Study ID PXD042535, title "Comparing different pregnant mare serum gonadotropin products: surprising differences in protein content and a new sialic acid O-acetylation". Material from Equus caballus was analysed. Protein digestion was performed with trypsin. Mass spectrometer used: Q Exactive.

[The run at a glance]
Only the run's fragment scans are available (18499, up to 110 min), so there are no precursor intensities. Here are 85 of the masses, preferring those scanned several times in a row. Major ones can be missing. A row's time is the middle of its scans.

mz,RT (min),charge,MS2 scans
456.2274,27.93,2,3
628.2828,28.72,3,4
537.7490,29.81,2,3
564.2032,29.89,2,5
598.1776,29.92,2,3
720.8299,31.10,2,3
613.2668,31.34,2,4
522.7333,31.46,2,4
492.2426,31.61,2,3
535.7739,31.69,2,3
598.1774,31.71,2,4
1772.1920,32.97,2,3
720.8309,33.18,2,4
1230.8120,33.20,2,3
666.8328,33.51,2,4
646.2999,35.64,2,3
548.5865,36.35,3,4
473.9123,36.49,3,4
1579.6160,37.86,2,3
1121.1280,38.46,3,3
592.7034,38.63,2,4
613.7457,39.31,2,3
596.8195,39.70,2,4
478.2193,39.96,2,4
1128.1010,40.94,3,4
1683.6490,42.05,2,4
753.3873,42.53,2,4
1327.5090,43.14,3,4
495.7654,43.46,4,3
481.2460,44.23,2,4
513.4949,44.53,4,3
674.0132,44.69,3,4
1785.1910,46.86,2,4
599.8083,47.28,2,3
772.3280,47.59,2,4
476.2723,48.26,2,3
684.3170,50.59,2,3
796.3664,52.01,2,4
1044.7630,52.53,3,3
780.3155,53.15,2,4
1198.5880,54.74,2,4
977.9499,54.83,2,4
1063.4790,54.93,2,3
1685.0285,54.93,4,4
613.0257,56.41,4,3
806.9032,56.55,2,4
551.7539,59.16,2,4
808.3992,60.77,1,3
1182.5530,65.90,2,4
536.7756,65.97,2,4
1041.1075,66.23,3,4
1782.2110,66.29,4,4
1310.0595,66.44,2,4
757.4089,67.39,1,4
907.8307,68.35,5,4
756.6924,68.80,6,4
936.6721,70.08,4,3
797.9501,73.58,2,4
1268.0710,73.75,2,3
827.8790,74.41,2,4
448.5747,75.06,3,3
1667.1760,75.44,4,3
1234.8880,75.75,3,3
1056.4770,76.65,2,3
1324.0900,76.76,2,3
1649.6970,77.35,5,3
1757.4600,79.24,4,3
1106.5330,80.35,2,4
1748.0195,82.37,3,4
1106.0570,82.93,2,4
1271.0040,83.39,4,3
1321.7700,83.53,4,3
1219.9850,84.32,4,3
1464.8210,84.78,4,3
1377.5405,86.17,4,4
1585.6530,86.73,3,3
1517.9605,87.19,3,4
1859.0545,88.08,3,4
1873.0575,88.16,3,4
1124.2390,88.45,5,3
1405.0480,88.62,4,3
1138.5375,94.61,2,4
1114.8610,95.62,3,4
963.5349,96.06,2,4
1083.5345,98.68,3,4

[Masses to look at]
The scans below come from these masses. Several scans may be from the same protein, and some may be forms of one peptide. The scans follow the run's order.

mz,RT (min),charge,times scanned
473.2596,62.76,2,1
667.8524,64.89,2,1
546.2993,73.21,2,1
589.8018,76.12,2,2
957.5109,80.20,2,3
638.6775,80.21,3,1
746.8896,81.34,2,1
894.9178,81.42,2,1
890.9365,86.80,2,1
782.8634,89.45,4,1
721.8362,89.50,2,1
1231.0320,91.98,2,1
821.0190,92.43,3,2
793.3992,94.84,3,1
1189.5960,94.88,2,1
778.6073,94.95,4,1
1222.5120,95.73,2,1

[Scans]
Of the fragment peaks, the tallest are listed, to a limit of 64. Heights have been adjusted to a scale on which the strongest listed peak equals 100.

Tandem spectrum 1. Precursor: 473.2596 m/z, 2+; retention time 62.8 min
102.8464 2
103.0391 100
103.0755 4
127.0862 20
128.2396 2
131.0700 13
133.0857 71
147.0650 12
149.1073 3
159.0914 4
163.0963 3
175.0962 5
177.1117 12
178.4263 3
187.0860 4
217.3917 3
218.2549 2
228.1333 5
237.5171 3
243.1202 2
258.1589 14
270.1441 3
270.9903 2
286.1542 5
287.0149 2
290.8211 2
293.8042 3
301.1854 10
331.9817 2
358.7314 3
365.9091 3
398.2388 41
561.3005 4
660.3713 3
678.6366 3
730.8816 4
Peak annotations: [(398.2388, "y4"), (258.1589, "a2"), (301.1854, "y3"), (286.1542, "b2"), (159.0914, "W immonium"), (561.3005, "y5"), (660.3713, "y6")]
Interpretation: VWVYPPGK (0.90)
Source protein: Hemopexin (HPX, F6X1I8)

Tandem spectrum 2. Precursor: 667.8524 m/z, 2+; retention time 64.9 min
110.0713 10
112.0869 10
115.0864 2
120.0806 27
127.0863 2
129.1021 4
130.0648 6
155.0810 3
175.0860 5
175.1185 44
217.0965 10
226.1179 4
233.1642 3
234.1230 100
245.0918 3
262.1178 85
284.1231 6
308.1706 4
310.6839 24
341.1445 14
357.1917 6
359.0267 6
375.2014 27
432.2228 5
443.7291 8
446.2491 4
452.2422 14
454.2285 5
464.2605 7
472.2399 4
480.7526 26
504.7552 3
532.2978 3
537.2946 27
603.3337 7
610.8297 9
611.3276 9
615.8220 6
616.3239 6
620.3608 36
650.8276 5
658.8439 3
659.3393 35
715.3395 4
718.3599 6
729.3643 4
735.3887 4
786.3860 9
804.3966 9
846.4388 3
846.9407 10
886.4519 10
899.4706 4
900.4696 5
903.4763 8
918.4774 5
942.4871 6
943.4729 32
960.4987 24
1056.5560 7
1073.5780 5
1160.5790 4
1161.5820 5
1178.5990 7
Peak annotations: [(234.1230, "a2"), (262.1178, "b2"), (175.1185, "y1"), (620.3608, "y5"), (659.3393, "p-NH3^2+"), (943.4729, "y9-NH3"), (375.2014, "b3"), (537.2946, "y10^2+"), (120.0806, "F immonium"), (480.7526, "y9^2+"), (960.4987, "y9"), (452.2422, "y8^2+"), (341.1445, "internal GPAD"), (112.0869, "R-NH3 immonium"), (886.4519, "y8-NH3"), (611.3276, "y11^2+ iso1"), (610.8297, "y11^2+"), (443.7291, "y8-NH3^2+"), (903.4763, "y8"), (603.3337, "y5-NH3"), (1056.5560, "y10-NH3"), (718.3599, "y6-NH3"), (357.1917, "b3-H2O"), (942.4871, "y9-H2O"), (284.1231, "internal PAD"), (1073.5780, "y10"), (432.2228, "b4"), (1161.5820, "b11 iso1"), (446.2491, "internal AAFR"), (472.2399, "y9-NH3^2+"), (1160.5790, "b11"), (226.1179, "internal GPA"), (715.3395, "b7"), (735.3887, "y6"), (155.0810, "internal GP"), (658.8439, "p-H2O^2+"), (532.2978, "y4-NH3"), (245.0918, "b2-NH3"), (127.0863, "internal GP-CO")]
Interpretation: NFIGPADAAFRR (0.99)
Source protein: Hemopexin (HPX, F6X1I8)

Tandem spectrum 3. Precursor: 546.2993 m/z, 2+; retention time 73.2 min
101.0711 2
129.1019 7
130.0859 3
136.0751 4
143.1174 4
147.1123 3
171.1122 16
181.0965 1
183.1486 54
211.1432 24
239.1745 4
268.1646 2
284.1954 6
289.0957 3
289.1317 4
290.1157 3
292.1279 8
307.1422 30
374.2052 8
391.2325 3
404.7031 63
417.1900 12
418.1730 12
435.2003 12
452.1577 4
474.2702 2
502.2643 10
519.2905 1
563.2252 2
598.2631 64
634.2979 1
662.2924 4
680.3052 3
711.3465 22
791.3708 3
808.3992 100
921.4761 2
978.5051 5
Peak annotations: [(808.3992, "y8"), (404.7031, "y8^2+"), (183.1486, "internal LP-CO"), (211.1432, "internal LP"), (711.3465, "y7"), (171.1122, "b2"), (129.1019, "y1-H2O"), (284.1954, "b3"), (978.5051, "y10"), (143.1174, "a2"), (130.0859, "y1-NH3"), (791.3708, "y8-NH3"), (147.1123, "y1"), (268.1646, "internal GLP"), (921.4761, "y9")]
Interpretation: LGLPHGPSGEK (0.75); another sequence or form (0.25)
Source protein: Cadherin EGF LAG seven-pass G-type receptor 1 (CELSR1, F7C292), if the peptide is right

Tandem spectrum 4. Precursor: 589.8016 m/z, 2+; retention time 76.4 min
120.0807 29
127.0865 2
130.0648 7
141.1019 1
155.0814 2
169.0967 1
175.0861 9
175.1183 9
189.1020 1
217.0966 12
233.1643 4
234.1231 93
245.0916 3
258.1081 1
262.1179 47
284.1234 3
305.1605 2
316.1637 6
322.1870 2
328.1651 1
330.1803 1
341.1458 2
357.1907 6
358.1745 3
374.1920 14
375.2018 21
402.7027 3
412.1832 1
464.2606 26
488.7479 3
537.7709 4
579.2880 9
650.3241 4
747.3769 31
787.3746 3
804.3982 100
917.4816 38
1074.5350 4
Against scan 2, the neutral mass is about 156.10 Da lighter. Shared peaks include scan 2's b2, b3 and y1. Moved by the same mass, divided by the ion's charge: scan 2's y5 to 464.2606 (y4 here), y6 to 579.2880 (y5 here), y8 to 747.3769 (y7 here), y8^2+ to 374.1920 (y7^2+ here), y9 to 804.3982 (y8 here).
Peak annotations: [(804.3982, "y8"), (234.1231, "a2"), (262.1179, "b2"), (917.4816, "y9"), (747.3769, "y7"), (120.0807, "F immonium"), (464.2606, "y4"), (375.2018, "b3"), (374.1920, "y7^2+"), (579.2880, "y5"), (175.1183, "y1"), (357.1907, "b3-H2O"), (650.3241, "y6"), (402.7027, "y8^2+"), (245.0916, "b2-NH3"), (284.1234, "internal PAD"), (787.3746, "y8-NH3"), (358.1745, "b3-NH3"), (341.1458, "internal GPAD"), (305.1605, "y2-NH3"), (155.0814, "internal GP"), (127.0865, "internal GP-CO"), (322.1870, "y2"), (258.1081, "internal ADA"), (169.0967, "internal PA"), (141.1019, "internal PA-CO")]
Interpretation: NFIGPADAAFR (0.99)
Source protein: Hemopexin (HPX, F6X1I8)

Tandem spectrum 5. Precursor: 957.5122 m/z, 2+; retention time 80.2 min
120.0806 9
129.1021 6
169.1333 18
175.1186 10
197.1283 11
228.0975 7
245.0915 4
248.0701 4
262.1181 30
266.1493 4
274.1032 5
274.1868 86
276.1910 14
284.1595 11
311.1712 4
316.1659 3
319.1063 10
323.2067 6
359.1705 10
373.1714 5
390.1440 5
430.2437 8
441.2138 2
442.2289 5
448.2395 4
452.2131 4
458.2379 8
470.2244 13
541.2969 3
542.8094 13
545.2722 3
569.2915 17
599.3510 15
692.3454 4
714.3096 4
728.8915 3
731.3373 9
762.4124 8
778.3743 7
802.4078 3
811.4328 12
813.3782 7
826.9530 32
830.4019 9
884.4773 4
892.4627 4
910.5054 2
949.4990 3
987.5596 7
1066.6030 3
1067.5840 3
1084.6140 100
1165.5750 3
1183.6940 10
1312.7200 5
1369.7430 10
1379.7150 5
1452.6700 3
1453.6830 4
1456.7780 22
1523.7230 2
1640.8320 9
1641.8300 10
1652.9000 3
Peak annotations: [(1084.6140, "y9"), (274.1868, "y2"), (826.9530, "y15^2+"), (262.1181, "b2"), (1456.7780, "y13"), (169.1333, "internal PV-CO"), (569.2915, "internal PVSGEV"), (599.3510, "y5"), (542.8094, "y9^2+"), (470.2244, "internal PVSGE"), (284.1595, "internal PVS"), (197.1283, "internal PV"), (1369.7430, "y12"), (359.1705, "b3"), (175.1186, "y1"), (1641.8300, "b15 iso1"), (120.0806, "F immonium"), (731.3373, "b7"), (830.4019, "b8"), (1640.8320, "b15"), (458.2379, "b4"), (430.2437, "a4"), (762.4124, "y6"), (813.3782, "b8-NH3"), (987.5596, "y8"), (323.2067, "internal PPK"), (373.1714, "internal VSGE"), (1312.7200, "y11"), (274.1032, "internal SGE"), (245.0915, "b2-NH3"), (714.3096, "b7-NH3"), (311.1712, "internal NPV"), (266.1493, "internal PVS-H2O"), (802.4078, "a8"), (1067.5840, "y9-NH3"), (728.8915, "y13^2+"), (1066.6030, "y9-H2O"), (545.2722, "b5"), (1652.9000, "y15"), (441.2138, "b4-NH3")]
Interpretation: FNPVSGEVPPKYPLDVR (0.99)
Source protein: Hemopexin (HPX, F6X1I8)

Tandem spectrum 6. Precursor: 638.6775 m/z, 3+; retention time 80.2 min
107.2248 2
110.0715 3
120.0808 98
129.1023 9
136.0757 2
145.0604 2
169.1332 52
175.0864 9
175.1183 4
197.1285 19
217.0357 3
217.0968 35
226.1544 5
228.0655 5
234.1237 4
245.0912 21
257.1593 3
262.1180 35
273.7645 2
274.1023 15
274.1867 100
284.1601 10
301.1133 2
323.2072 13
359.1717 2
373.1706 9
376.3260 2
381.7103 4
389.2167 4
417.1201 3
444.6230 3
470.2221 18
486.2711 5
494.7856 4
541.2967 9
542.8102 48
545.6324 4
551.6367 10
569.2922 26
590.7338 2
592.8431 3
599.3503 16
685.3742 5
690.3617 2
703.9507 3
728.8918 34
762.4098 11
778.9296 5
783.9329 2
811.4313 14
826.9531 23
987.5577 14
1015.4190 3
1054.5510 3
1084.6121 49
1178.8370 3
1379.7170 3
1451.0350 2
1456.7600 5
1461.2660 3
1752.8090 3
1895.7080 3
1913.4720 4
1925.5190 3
The same neutral mass as scan 5, in a different charge state and at about the same time. The peaks in common include that scan's y2, y5, y6, y8, y9, y9^2+, y13^2+ and y15^2+.
Peak annotations: [(274.1867, "y2"), (120.0808, "F immonium"), (169.1332, "internal PV-CO"), (1084.6121, "y9"), (542.8102, "y9^2+"), (262.1180, "b2"), (728.8918, "y13^2+"), (569.2922, "internal PVSGEV"), (826.9531, "y15^2+"), (245.0912, "b2-NH3"), (197.1285, "internal PV"), (470.2221, "internal PVSGE"), (599.3503, "y5"), (274.1023, "internal SGE"), (987.5577, "y8"), (323.2072, "internal PPK"), (762.4098, "y6"), (551.6367, "y15^3+"), (284.1601, "internal PVS"), (373.1706, "internal VSGE"), (685.3742, "y12^2+"), (226.1544, "internal PK"), (486.2711, "internal PPKY"), (175.1183, "y1"), (234.1237, "a2"), (389.2167, "y3"), (381.7103, "y6^2+"), (257.1593, "y2-NH3"), (145.0604, "internal SG"), (136.0757, "Y immonium"), (359.1717, "b3")]
Interpretation: FNPVSGEVPPKYPLDVR (0.99)
Source protein: Hemopexin (HPX, F6X1I8)

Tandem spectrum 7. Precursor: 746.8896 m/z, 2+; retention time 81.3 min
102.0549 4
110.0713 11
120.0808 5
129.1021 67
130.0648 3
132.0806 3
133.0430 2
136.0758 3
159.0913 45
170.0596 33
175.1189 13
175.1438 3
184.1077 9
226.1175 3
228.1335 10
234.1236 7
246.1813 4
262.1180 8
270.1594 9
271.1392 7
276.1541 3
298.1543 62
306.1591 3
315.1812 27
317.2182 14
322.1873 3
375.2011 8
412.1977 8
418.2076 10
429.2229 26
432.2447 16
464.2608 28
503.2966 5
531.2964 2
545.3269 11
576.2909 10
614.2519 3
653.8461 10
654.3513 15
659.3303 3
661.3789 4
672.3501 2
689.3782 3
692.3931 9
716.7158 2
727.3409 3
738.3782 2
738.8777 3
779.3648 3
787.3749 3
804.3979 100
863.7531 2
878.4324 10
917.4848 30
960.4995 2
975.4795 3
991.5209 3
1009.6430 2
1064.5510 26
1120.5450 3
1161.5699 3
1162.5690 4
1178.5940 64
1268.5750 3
Against scan 4, the neutral mass is about 314.18 Da heavier. Shared peaks include scan 4's y1, y2, y4, y8 and y9. Shifted by that mass: scan 4's b2 to 576.2909 (b4 here), b3 to 689.3782 (b5 here).
Peak annotations: [(804.3979, "y8"), (1178.5940, "y11"), (298.1543, "b2-NH3"), (159.0913, "W immonium"), (917.4848, "y9"), (464.2608, "y4"), (315.1812, "b2"), (1064.5510, "y10"), (429.2229, "b3"), (654.3513, "y12^2+ iso1"), (175.1189, "y1"), (653.8461, "y12^2+"), (576.2909, "b4"), (375.2011, "internal NFI"), (412.1977, "b3-NH3"), (262.1180, "internal NF"), (234.1236, "internal NF-CO"), (120.0808, "F immonium"), (503.2966, "internal KNFI"), (661.3789, "a5"), (322.1873, "y2"), (738.8777, "p-NH3^2+ iso1"), (787.3749, "y8-NH3"), (689.3782, "b5"), (226.1175, "internal GPA"), (1161.5699, "y11-NH3"), (672.3501, "b5-NH3"), (738.3782, "p-NH3^2+")]
Interpretation: WKNFIGPADAAFR (0.99)
Source protein: Hemopexin (HPX, F6X1I8)

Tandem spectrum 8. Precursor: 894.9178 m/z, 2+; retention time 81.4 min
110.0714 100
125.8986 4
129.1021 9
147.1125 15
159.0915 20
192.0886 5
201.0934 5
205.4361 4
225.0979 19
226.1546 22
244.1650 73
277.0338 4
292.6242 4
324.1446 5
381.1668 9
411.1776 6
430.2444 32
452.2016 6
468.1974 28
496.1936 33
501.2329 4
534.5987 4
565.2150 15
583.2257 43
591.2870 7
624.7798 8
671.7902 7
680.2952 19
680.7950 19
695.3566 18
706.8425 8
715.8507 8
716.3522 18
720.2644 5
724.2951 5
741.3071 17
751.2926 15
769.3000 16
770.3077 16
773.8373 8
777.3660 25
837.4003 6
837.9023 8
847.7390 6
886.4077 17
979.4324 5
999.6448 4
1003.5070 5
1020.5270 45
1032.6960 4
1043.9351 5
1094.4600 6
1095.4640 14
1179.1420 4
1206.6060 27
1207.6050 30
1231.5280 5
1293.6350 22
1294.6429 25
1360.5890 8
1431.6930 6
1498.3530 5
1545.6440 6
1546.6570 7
Peak annotations: [(110.0714, "H immonium"), (244.1650, "y2"), (1020.5270, "y8"), (583.2257, "b5"), (496.1936, "b4"), (430.2444, "y3"), (1207.6050, "y9 iso1"), (468.1974, "a4"), (1206.6060, "y9"), (1294.6429, "y10 iso1"), (777.3660, "internal PIDHQW"), (1293.6350, "y10"), (226.1546, "y2-H2O"), (159.0915, "W immonium"), (680.7950, "b11^2+ iso1"), (680.2952, "b11^2+"), (225.0979, "internal HS"), (695.3566, "y5"), (886.4077, "p-NH3^2+"), (741.3071, "a6"), (769.3000, "b6"), (147.1125, "y1"), (565.2150, "b5-H2O"), (751.2926, "b6-H2O"), (129.1021, "y1-H2O"), (381.1668, "internal GWH"), (837.9023, "y13^2+ iso1"), (715.8507, "y11^2+"), (706.8425, "y11-H2O^2+"), (671.7902, "b11-NH3^2+"), (591.2870, "internal PIDHQ"), (837.4003, "y13^2+"), (452.2016, "internal HQW"), (411.1776, "internal WHS"), (1094.4600, "b9"), (1231.5280, "b10"), (979.4324, "b8"), (324.1446, "internal WH"), (1003.5070, "y8-NH3")]
Interpretation: DGWHSWPIDHQWPK (0.99)
Source protein: Hemopexin (HPX, F6X1I8)

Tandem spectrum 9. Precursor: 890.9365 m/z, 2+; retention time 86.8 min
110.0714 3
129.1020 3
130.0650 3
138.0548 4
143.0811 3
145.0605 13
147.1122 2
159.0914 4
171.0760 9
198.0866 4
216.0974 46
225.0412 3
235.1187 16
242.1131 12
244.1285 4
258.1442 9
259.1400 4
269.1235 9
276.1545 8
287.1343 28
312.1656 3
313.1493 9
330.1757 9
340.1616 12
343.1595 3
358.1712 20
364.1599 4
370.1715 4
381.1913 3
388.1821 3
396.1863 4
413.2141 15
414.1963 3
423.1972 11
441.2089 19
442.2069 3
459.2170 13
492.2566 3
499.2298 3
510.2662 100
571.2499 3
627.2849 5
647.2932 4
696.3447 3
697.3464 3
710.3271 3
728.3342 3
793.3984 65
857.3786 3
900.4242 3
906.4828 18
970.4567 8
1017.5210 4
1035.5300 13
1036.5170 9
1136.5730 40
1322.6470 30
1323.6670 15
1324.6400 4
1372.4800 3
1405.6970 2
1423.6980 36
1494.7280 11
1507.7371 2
Peak annotations: [(510.2662, "y4"), (793.3984, "y6"), (216.0974, "b3"), (1136.5730, "y9"), (1423.6980, "y11"), (1322.6470, "y10"), (287.1343, "b4"), (358.1712, "b5"), (441.2089, "b6-H2O"), (906.4828, "y7"), (235.1187, "internal PH"), (413.2141, "y3"), (1035.5300, "y8"), (459.2170, "b6"), (145.0605, "b2"), (340.1616, "b5-H2O"), (1494.7280, "y12"), (330.1757, "a5"), (258.1442, "y2-H2O"), (269.1235, "b4-H2O"), (276.1545, "y2"), (970.4567, "b10-H2O"), (627.2849, "b7-H2O"), (647.2932, "internal PWPHE"), (259.1400, "a4"), (364.1599, "internal PHE"), (244.1285, "internal AAT"), (159.0914, "W immonium"), (1017.5210, "y8-H2O"), (198.0866, "b3-H2O"), (396.1863, "y3-NH3"), (129.1020, "y1-H2O"), (696.3447, "y5"), (110.0714, "H immonium"), (728.3342, "b8-H2O"), (381.1913, "internal PWP"), (857.3786, "b9-H2O"), (143.0811, "internal AA"), (492.2566, "y4-H2O"), (147.1122, "y1"), (1405.6970, "y11-H2O")]
Interpretation: SGAAATWTELPWPHEK (0.99)
Source protein: Hemopexin (HPX, F6X1I8)

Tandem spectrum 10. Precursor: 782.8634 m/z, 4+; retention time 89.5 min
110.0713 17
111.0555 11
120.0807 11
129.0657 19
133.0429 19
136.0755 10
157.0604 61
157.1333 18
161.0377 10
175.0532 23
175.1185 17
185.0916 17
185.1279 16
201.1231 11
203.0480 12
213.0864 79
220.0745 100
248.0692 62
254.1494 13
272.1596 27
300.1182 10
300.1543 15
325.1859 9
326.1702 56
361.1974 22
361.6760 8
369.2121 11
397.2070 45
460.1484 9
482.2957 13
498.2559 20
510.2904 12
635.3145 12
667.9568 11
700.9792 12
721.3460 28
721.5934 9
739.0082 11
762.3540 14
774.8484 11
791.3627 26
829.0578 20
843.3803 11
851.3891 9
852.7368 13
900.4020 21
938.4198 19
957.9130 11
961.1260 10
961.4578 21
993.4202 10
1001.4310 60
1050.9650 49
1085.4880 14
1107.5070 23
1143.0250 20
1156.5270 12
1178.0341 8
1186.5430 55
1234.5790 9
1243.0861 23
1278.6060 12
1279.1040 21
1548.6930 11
Peak annotations: [(220.0745, "a2"), (213.0864, "internal PD"), (248.0692, "b2"), (1001.4310, "y17^2+"), (326.1702, "internal PDL"), (1186.5430, "y21^2+"), (1050.9650, "y18^2+"), (397.2070, "internal PDLA"), (272.1596, "internal ALS"), (791.3627, "y21^3+"), (1107.5070, "y19^2+"), (1243.0861, "y22^2+"), (361.1974, "y2"), (961.4578, "y26^3+ iso1"), (1279.1040, "y23^2+ iso1"), (900.4020, "y15^2+"), (829.0578, "y22^3+"), (498.2559, "y3"), (1143.0250, "y20^2+"), (938.4198, "y7"), (129.0657, "internal GA"), (133.0429, "a1"), (157.1333, "internal LA-CO"), (110.0713, "H immonium"), (185.0916, "internal SP"), (175.1185, "y1"), (185.1279, "internal LA"), (300.1543, "internal DLA"), (762.3540, "y20^3+"), (1085.4880, "y8"), (852.7368, "y23^3+"), (254.1494, "internal ALS-H2O"), (1156.5270, "y9"), (510.2904, "internal PDLAL"), (635.3145, "y4"), (700.9792, "y18^3+"), (1278.6060, "y23^2+"), (667.9568, "y17^3+"), (774.8484, "y13^2+"), (120.0807, "F immonium"), (1548.6930, "y13"), (201.1231, "internal LS"), (957.9130, "y16^2+"), (843.3803, "y14^2+"), (961.1260, "y26^3+"), (136.0755, "Y immonium"), (300.1182, "internal SPD"), (1234.5790, "y22-NH3^2+"), (851.3891, "y6"), (460.1484, "b4"), (361.6760, "y5^2+"), (1178.0341, "y21-NH3^2+")]
Interpretation: C[Carbamidomethyl]SPDLALSALVSDNHGATYAFSESHHWR (0.99)
Source protein: Hemopexin (HPX, F6X1I8)

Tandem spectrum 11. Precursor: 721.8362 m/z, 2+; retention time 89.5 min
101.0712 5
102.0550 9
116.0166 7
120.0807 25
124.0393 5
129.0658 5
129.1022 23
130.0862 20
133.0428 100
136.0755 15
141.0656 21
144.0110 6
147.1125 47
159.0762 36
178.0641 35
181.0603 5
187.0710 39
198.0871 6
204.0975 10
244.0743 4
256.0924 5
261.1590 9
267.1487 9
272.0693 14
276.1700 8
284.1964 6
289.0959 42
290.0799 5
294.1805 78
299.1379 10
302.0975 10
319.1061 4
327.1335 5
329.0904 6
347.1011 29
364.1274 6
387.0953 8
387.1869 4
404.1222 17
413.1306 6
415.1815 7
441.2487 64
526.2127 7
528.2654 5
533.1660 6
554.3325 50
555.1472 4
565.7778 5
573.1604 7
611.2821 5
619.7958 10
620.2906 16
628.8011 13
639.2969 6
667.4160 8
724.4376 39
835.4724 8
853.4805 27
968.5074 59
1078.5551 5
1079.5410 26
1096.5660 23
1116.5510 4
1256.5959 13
Peak annotations: [(133.0428, "C(cam) immonium"), (294.1805, "y2"), (441.2487, "y3"), (968.5074, "y8"), (554.3325, "y4"), (147.1125, "y1"), (289.0959, "internal C[Carbamidomethyl]Q"), (187.0710, "b2"), (724.4376, "y6"), (159.0762, "a2"), (347.1011, "b3"), (853.4805, "y7"), (1079.5410, "y9-NH3"), (120.0807, "F immonium"), (129.1022, "y1-H2O"), (1096.5660, "y9"), (130.0862, "y1-NH3"), (404.1222, "internal C[Carbamidomethyl]QD"), (620.2906, "y10-NH3^2+"), (272.0693, "internal EC[Carbamidomethyl]-H2O"), (628.8011, "y10^2+"), (1256.5959, "y10"), (619.7958, "y10-H2O^2+"), (302.0975, "internal DEG"), (102.0550, "E immonium"), (261.1590, "internal LF"), (667.4160, "y5"), (276.1700, "y2-H2O"), (835.4724, "y7-H2O"), (415.1815, "internal DEGI"), (573.1604, "b5-NH3"), (329.0904, "b3-H2O"), (284.1964, "internal GIL"), (533.1660, "internal EC[Carbamidomethyl]QD"), (290.0799, "internal EC[Carbamidomethyl]"), (1078.5551, "y9-H2O"), (101.0712, "Q immonium"), (319.1061, "a3")]
Interpretation: GEC[Carbamidomethyl]QDEGILFFK (0.99)
Source protein: Hemopexin (HPX, F6X1I8)

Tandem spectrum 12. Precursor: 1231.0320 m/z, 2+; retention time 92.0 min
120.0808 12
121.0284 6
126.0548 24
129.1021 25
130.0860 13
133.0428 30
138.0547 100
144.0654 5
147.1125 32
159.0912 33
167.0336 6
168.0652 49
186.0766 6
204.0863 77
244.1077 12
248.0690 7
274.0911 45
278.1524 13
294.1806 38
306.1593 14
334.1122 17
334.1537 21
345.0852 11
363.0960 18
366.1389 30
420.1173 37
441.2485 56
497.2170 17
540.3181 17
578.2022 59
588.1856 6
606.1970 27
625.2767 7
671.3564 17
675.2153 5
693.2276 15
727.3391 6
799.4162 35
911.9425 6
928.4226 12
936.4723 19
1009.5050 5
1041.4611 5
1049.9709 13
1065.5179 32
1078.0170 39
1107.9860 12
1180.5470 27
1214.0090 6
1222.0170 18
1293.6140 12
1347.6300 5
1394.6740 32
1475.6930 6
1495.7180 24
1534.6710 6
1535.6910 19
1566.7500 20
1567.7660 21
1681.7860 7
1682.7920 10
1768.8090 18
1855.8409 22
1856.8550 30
Peak annotations: [(578.2022, "a5"), (441.2485, "y3"), (294.1806, "y2"), (420.1173, "b4"), (799.4162, "y7"), (159.0912, "W immonium"), (147.1125, "y1"), (1394.6740, "y12"), (1065.5179, "y9"), (133.0428, "a1"), (1856.8550, "y17 iso1"), (606.1970, "b5"), (1180.5470, "y10"), (129.1021, "y1-H2O"), (1495.7180, "y13"), (1855.8409, "y17"), (1567.7660, "y14 iso1"), (1566.7500, "y14"), (936.4723, "y8"), (1768.8090, "y16"), (363.0960, "b3"), (1222.0170, "p-H2O^2+"), (671.3564, "y5"), (540.3181, "y4"), (693.2276, "b6"), (1049.9709, "y19^2+"), (130.0860, "y1-NH3"), (1293.6140, "y11"), (928.4226, "y17^2+"), (120.0808, "F immonium"), (244.1077, "internal GW"), (345.0852, "b3-H2O"), (1682.7920, "y15 iso1"), (248.0690, "b2"), (1681.7860, "y15"), (588.1856, "b5-H2O"), (1041.4611, "y19-NH3^2+"), (675.2153, "b6-H2O")]
Interpretation: C[Carbamidomethyl]SDGWSSDATTLDEHGAMVFFK (0.99)
Source protein: Hemopexin (HPX, F6X1I8)

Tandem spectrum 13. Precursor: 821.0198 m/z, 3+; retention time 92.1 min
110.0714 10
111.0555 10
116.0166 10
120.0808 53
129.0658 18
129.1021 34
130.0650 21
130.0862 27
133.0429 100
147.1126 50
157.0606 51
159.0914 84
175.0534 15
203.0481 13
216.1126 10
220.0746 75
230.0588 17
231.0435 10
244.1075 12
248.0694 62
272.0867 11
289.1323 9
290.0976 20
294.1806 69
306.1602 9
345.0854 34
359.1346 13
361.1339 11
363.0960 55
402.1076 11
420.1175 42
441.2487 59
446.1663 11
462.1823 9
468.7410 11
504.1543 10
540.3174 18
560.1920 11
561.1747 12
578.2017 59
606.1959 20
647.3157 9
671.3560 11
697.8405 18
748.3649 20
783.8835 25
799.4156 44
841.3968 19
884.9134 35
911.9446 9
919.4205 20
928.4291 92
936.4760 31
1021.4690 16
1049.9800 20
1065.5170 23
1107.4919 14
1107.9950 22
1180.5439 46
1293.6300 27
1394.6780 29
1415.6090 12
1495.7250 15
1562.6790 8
The same neutral mass as scan 12, at another charge and at about the same time. The peaks in common include that scan's y8, y9, y10, y11, y12, y13, y17^2+ and y19^2+.
Peak annotations: [(133.0429, "a1"), (928.4291, "y17^2+"), (159.0914, "W immonium"), (220.0746, "a2"), (294.1806, "y2"), (248.0694, "b2"), (578.2017, "a5"), (441.2487, "y3"), (363.0960, "b3"), (120.0808, "F immonium"), (147.1126, "y1"), (1180.5439, "y10"), (799.4156, "y7"), (420.1175, "b4"), (884.9134, "y16^2+"), (345.0854, "b3-H2O"), (129.1021, "y1-H2O"), (936.4760, "y8"), (1394.6780, "y12"), (130.0862, "y1-NH3"), (1293.6300, "y11"), (783.8835, "y14^2+"), (1065.5170, "y9"), (1107.9950, "y20^2+ iso1"), (606.1959, "b5"), (748.3649, "y13^2+"), (1049.9800, "y19^2+"), (919.4205, "y17-H2O^2+"), (290.0976, "internal SSD"), (841.3968, "y15^2+"), (697.8405, "y12^2+"), (540.3174, "y4"), (129.0658, "internal GA"), (230.0588, "b2-H2O"), (1021.4690, "y18^2+"), (1495.7250, "y13"), (1107.4919, "y20^2+"), (359.1346, "internal DGW"), (244.1075, "internal GW"), (361.1339, "internal SSDA"), (468.7410, "y8^2+"), (671.3560, "y5"), (446.1663, "internal SDGW"), (272.0867, "internal SSD-H2O"), (402.1076, "b4-H2O"), (216.1126, "internal GW-CO"), (110.0714, "H immonium"), (647.3157, "y11^2+")]
Interpretation: C[Carbamidomethyl]SDGWSSDATTLDEHGAMVFFK (0.99)
Source protein: Hemopexin (HPX, F6X1I8)

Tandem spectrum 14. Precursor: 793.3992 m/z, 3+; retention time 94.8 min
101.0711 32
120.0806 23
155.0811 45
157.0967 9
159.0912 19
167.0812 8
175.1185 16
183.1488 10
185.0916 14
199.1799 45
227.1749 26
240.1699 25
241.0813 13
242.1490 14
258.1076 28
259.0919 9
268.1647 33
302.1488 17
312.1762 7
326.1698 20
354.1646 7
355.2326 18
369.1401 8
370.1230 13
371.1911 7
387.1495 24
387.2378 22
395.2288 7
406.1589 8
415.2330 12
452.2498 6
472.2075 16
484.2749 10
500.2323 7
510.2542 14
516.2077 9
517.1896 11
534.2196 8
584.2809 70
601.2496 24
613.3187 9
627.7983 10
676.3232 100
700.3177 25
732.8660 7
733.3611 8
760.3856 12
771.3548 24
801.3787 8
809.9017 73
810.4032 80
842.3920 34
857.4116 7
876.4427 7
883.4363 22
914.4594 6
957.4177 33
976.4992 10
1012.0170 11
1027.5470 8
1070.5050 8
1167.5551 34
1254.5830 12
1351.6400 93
Peak annotations: [(676.3232, "y12^2+"), (1351.6400, "y12"), (810.4032, "y15^2+ iso1"), (809.9017, "y15^2+"), (584.2809, "y10^2+"), (155.0811, "internal PG"), (199.1799, "a2"), (842.3920, "y7"), (1167.5551, "y10"), (957.4177, "y8"), (268.1647, "internal PGI"), (101.0711, "Q immonium"), (258.1076, "internal QE"), (227.1749, "b2"), (700.3177, "y5"), (601.2496, "y4"), (771.3548, "y6"), (387.1495, "internal QEE"), (120.0806, "F immonium"), (883.4363, "y16^2+"), (326.1698, "internal PLD"), (355.2326, "b3"), (302.1488, "internal FPG"), (175.1185, "y1"), (472.2075, "y3"), (185.0916, "internal PS"), (242.1490, "internal LQ"), (510.2542, "internal PSPLD"), (241.0813, "internal EE-H2O"), (415.2330, "internal FPGI"), (760.3856, "b6"), (1254.5830, "y11"), (484.2749, "b4"), (627.7983, "y11^2+"), (157.0967, "internal PS-CO"), (613.3187, "b5"), (259.0919, "internal EE"), (1070.5050, "y9"), (369.1401, "internal QEE-H2O"), (167.0812, "internal PS-H2O"), (406.1589, "internal EEF"), (733.3611, "y13^2+ iso1"), (534.2196, "internal QEEF"), (1027.5470, "b9"), (312.1762, "y2"), (371.1911, "internal LQE"), (500.2323, "internal LQEE"), (395.2288, "internal IPSP"), (732.8660, "y13^2+"), (914.4594, "b8"), (452.2498, "internal PGIPS")]
Interpretation: LLQEEFPGIPSPLDAAVEC[Carbamidomethyl]HR (0.99)
Source protein: Hemopexin (HPX, F6X1I8)

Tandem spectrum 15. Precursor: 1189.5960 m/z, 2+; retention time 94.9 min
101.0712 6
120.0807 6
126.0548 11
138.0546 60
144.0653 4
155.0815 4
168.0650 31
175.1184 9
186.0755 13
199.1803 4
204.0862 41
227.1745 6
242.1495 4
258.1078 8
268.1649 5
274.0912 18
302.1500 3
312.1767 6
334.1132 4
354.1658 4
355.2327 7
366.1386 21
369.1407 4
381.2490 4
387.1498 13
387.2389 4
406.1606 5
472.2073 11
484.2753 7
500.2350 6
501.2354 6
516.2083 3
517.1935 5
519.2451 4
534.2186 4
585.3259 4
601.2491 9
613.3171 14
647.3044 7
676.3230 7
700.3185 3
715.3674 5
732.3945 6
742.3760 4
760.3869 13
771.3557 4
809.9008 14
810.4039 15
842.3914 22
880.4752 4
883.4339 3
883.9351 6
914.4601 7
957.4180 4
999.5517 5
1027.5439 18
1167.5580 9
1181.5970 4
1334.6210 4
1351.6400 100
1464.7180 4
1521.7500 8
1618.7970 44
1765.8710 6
The same neutral mass as scan 14, in a different charge state and at about the same time. The peaks in common include that scan's y6, y7, y8, y10, y12, y12^2+, y15^2+ and y16^2+.
Peak annotations: [(1351.6400, "y12"), (1618.7970, "y15"), (842.3914, "y7"), (1027.5439, "b9"), (810.4039, "y15^2+ iso1"), (809.9008, "y15^2+"), (613.3171, "b5"), (760.3869, "b6"), (387.1498, "internal QEE"), (472.2073, "y3"), (175.1184, "y1"), (1167.5580, "y10"), (601.2491, "y4"), (258.1078, "internal QE"), (1521.7500, "y14"), (914.4601, "b8"), (355.2327, "b3"), (484.2753, "b4"), (676.3230, "y12^2+"), (227.1745, "b2"), (120.0807, "F immonium"), (1765.8710, "y16"), (883.9351, "y16^2+ iso1"), (101.0712, "Q immonium"), (312.1767, "y2"), (500.2350, "internal LQEE"), (732.3945, "a6"), (406.1606, "internal EEF"), (999.5517, "a9"), (268.1649, "internal PGI"), (199.1803, "a2"), (242.1495, "internal LQ"), (155.0815, "internal PG"), (771.3557, "y6"), (369.1407, "internal QEE-H2O"), (742.3760, "b6-H2O"), (534.2186, "internal QEEF"), (585.3259, "a5"), (957.4180, "y8"), (1334.6210, "y12-NH3"), (1464.7180, "y13"), (883.4339, "y16^2+"), (302.1500, "internal FPG"), (700.3185, "y5")]
Interpretation: LLQEEFPGIPSPLDAAVEC[Carbamidomethyl]HR (0.99)
Source protein: Hemopexin (HPX, F6X1I8)

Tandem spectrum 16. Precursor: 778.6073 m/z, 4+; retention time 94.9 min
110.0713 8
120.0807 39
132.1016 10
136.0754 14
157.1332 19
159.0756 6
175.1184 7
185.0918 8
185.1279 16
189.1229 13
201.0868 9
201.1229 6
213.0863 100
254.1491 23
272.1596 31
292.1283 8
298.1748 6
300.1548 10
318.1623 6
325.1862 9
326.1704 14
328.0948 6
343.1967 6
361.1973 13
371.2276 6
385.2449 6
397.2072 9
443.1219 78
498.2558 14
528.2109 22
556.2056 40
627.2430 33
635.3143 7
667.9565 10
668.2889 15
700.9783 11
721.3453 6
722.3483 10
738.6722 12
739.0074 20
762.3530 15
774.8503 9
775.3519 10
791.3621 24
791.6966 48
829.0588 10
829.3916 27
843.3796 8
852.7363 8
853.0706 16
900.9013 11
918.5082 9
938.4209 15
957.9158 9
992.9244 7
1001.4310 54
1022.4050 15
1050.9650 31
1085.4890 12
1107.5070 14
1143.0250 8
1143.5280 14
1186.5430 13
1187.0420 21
Compared with scan 10, this peptide measures about 17.02 Da lighter. Recurring here: scan 10's y18^3+, y19^2+, y20^2+, y20^3+, y21^2+, y21^3+, y22^3+ and y23^3+. Moved by the same mass: that scan's b4 to 443.1219.
Peak annotations: [(213.0863, "internal PD"), (443.1219, "b4"), (1001.4310, "y17^2+"), (791.6966, "y21^3+ iso1"), (556.2056, "b5"), (120.0807, "F immonium"), (627.2430, "b6"), (1050.9650, "y18^2+"), (272.1596, "internal ALS"), (829.3916, "y22^3+ iso1"), (791.3621, "y21^3+"), (254.1491, "internal ALS-H2O"), (528.2109, "a5"), (1187.0420, "y21^2+ iso1"), (739.0074, "y19^3+ iso1"), (157.1332, "internal LA-CO"), (185.1279, "internal LA"), (853.0706, "y23^3+ iso1"), (762.3530, "y20^3+"), (668.2889, "y17^3+ iso1"), (938.4209, "y7"), (1143.5280, "y20^2+ iso1"), (136.0754, "Y immonium"), (1107.5070, "y19^2+"), (326.1704, "internal PDL"), (498.2558, "y3"), (361.1973, "y2"), (1186.5430, "y21^2+"), (738.6722, "y19^3+"), (1085.4890, "y8"), (700.9783, "y18^3+"), (300.1548, "internal DLA"), (667.9565, "y17^3+"), (829.0588, "y22^3+"), (722.3483, "y5"), (775.3519, "y13^2+ iso1"), (957.9158, "y16^2+"), (774.8503, "y13^2+"), (397.2072, "internal PDLA"), (852.7363, "y23^3+"), (185.0918, "internal SP"), (843.3796, "y14^2+"), (1143.0250, "y20^2+"), (110.0713, "H immonium"), (175.1184, "y1"), (992.9244, "y17-NH3^2+"), (635.3143, "y4"), (343.1967, "internal ALSA"), (371.2276, "internal SALV"), (385.2449, "internal LALS"), (159.0756, "internal SA"), (318.1623, "y4^2+"), (328.0948, "b3"), (201.1229, "internal LS")]
Interpretation: C[Pyro-carbamidomethyl]SPDLALSALVSDNHGATYAFSESHHWR (0.70); another sequence or form (0.30)
Source protein: Hemopexin (HPX, F6X1I8), if the peptide is right

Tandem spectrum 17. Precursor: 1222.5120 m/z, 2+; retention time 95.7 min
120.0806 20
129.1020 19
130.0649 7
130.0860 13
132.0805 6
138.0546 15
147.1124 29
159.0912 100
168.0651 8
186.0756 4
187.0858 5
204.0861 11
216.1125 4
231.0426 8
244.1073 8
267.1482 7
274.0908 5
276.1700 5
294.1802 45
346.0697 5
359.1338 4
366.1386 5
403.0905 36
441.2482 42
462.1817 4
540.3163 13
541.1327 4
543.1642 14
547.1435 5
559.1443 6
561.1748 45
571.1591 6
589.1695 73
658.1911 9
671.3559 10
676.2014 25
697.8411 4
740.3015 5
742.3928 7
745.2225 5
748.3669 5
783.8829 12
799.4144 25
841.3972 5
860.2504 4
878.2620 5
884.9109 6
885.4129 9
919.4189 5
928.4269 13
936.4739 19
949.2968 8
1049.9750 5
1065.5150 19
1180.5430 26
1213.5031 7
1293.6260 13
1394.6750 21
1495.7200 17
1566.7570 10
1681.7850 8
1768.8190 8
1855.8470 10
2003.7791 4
Against scan 13, the neutral mass is about 17.03 Da lighter. Recurring here: that scan's y12^2+, y13, y13^2+, y14^2+, y15^2+, y16^2+, y17^2+ and y19^2+. Moved by the same mass: scan 13's b2 to 231.0426, b3 to 346.0697, b4 to 403.0905, b5 to 589.1695.
Peak annotations: [(159.0912, "W immonium"), (589.1695, "b5"), (561.1748, "a5"), (294.1802, "y2"), (441.2482, "y3"), (403.0905, "b4"), (147.1124, "y1"), (1180.5430, "y10"), (676.2014, "b6"), (799.4144, "y7"), (1394.6750, "y12"), (120.0806, "F immonium"), (129.1020, "y1-H2O"), (936.4739, "y8"), (1065.5150, "y9"), (1495.7200, "y13"), (540.3163, "y4"), (928.4269, "y17^2+"), (130.0860, "y1-NH3"), (1293.6260, "y11"), (783.8829, "y14^2+"), (1566.7570, "y14"), (671.3559, "y5"), (1855.8470, "y17"), (658.1911, "b6-H2O"), (885.4129, "y16^2+ iso1"), (244.1073, "internal GW"), (1768.8190, "y16"), (1681.7850, "y15"), (231.0426, "b2"), (949.2968, "b9"), (1213.5031, "p-H2O^2+"), (742.3928, "y6"), (884.9109, "y16^2+"), (571.1591, "b5-H2O"), (745.2225, "b7-H2O"), (276.1700, "y2-H2O"), (1049.9750, "y19^2+"), (346.0697, "b3"), (841.3972, "y15^2+"), (919.4189, "y17-H2O^2+"), (878.2620, "b8"), (748.3669, "y13^2+"), (359.1338, "internal DGW"), (860.2504, "b8-H2O"), (2003.7791, "b19"), (697.8411, "y12^2+"), (216.1125, "internal GW-CO")]
Interpretation: C[Pyro-carbamidomethyl]SDGWSSDATTLDEHGAMVFFK (0.75); another sequence or form (0.25)
Source protein: Hemopexin (HPX, F6X1I8), if the peptide is right

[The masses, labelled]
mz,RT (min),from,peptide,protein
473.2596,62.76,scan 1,VWVYPPGK,HPX
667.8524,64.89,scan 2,NFIGPADAAFRR,HPX
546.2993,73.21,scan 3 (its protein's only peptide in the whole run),LGLPHGPSGEK (uncertain),"CELSR1, if the peptide is right (rests on one peptide)"
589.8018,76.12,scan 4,NFIGPADAAFR,HPX
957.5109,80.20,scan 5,FNPVSGEVPPKYPLDVR,HPX
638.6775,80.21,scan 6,FNPVSGEVPPKYPLDVR,HPX
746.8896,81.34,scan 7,WKNFIGPADAAFR,HPX
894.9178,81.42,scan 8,DGWHSWPIDHQWPK,HPX
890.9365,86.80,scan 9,SGAAATWTELPWPHEK,HPX
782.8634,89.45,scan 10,C[Carbamidomethyl]SPDLALSALVSDNHGATYAFSESHHWR,HPX
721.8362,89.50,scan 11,GEC[Carbamidomethyl]QDEGILFFK,HPX
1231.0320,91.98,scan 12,C[Carbamidomethyl]SDGWSSDATTLDEHGAMVFFK,HPX
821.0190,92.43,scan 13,C[Carbamidomethyl]SDGWSSDATTLDEHGAMVFFK,HPX
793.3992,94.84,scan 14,LLQEEFPGIPSPLDAAVEC[Carbamidomethyl]HR,HPX
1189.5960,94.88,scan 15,LLQEEFPGIPSPLDAAVEC[Carbamidomethyl]HR,HPX
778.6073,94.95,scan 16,C[Pyro-carbamidomethyl]SPDLALSALVSDNHGATYAFSESHHWR (uncertain),"HPX, if the peptide is right"
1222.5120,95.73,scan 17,C[Pyro-carbamidomethyl]SDGWSSDATTLDEHGAMVFFK (uncertain),"HPX, if the peptide is right"

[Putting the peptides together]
- Scans 1, 2, 4, 5, 6, 7, 8, 9, 10, 11, 12, 13, 14 and 15: 11 peptides of Hemopexin (HPX, F6X1I8). These scans cover residues 52-73, 92-105, 118-125, 133-165, 211-227, 257-284, 290-303 and 387-402 of its 462 residues. Scans 16 and 17 may belong here too.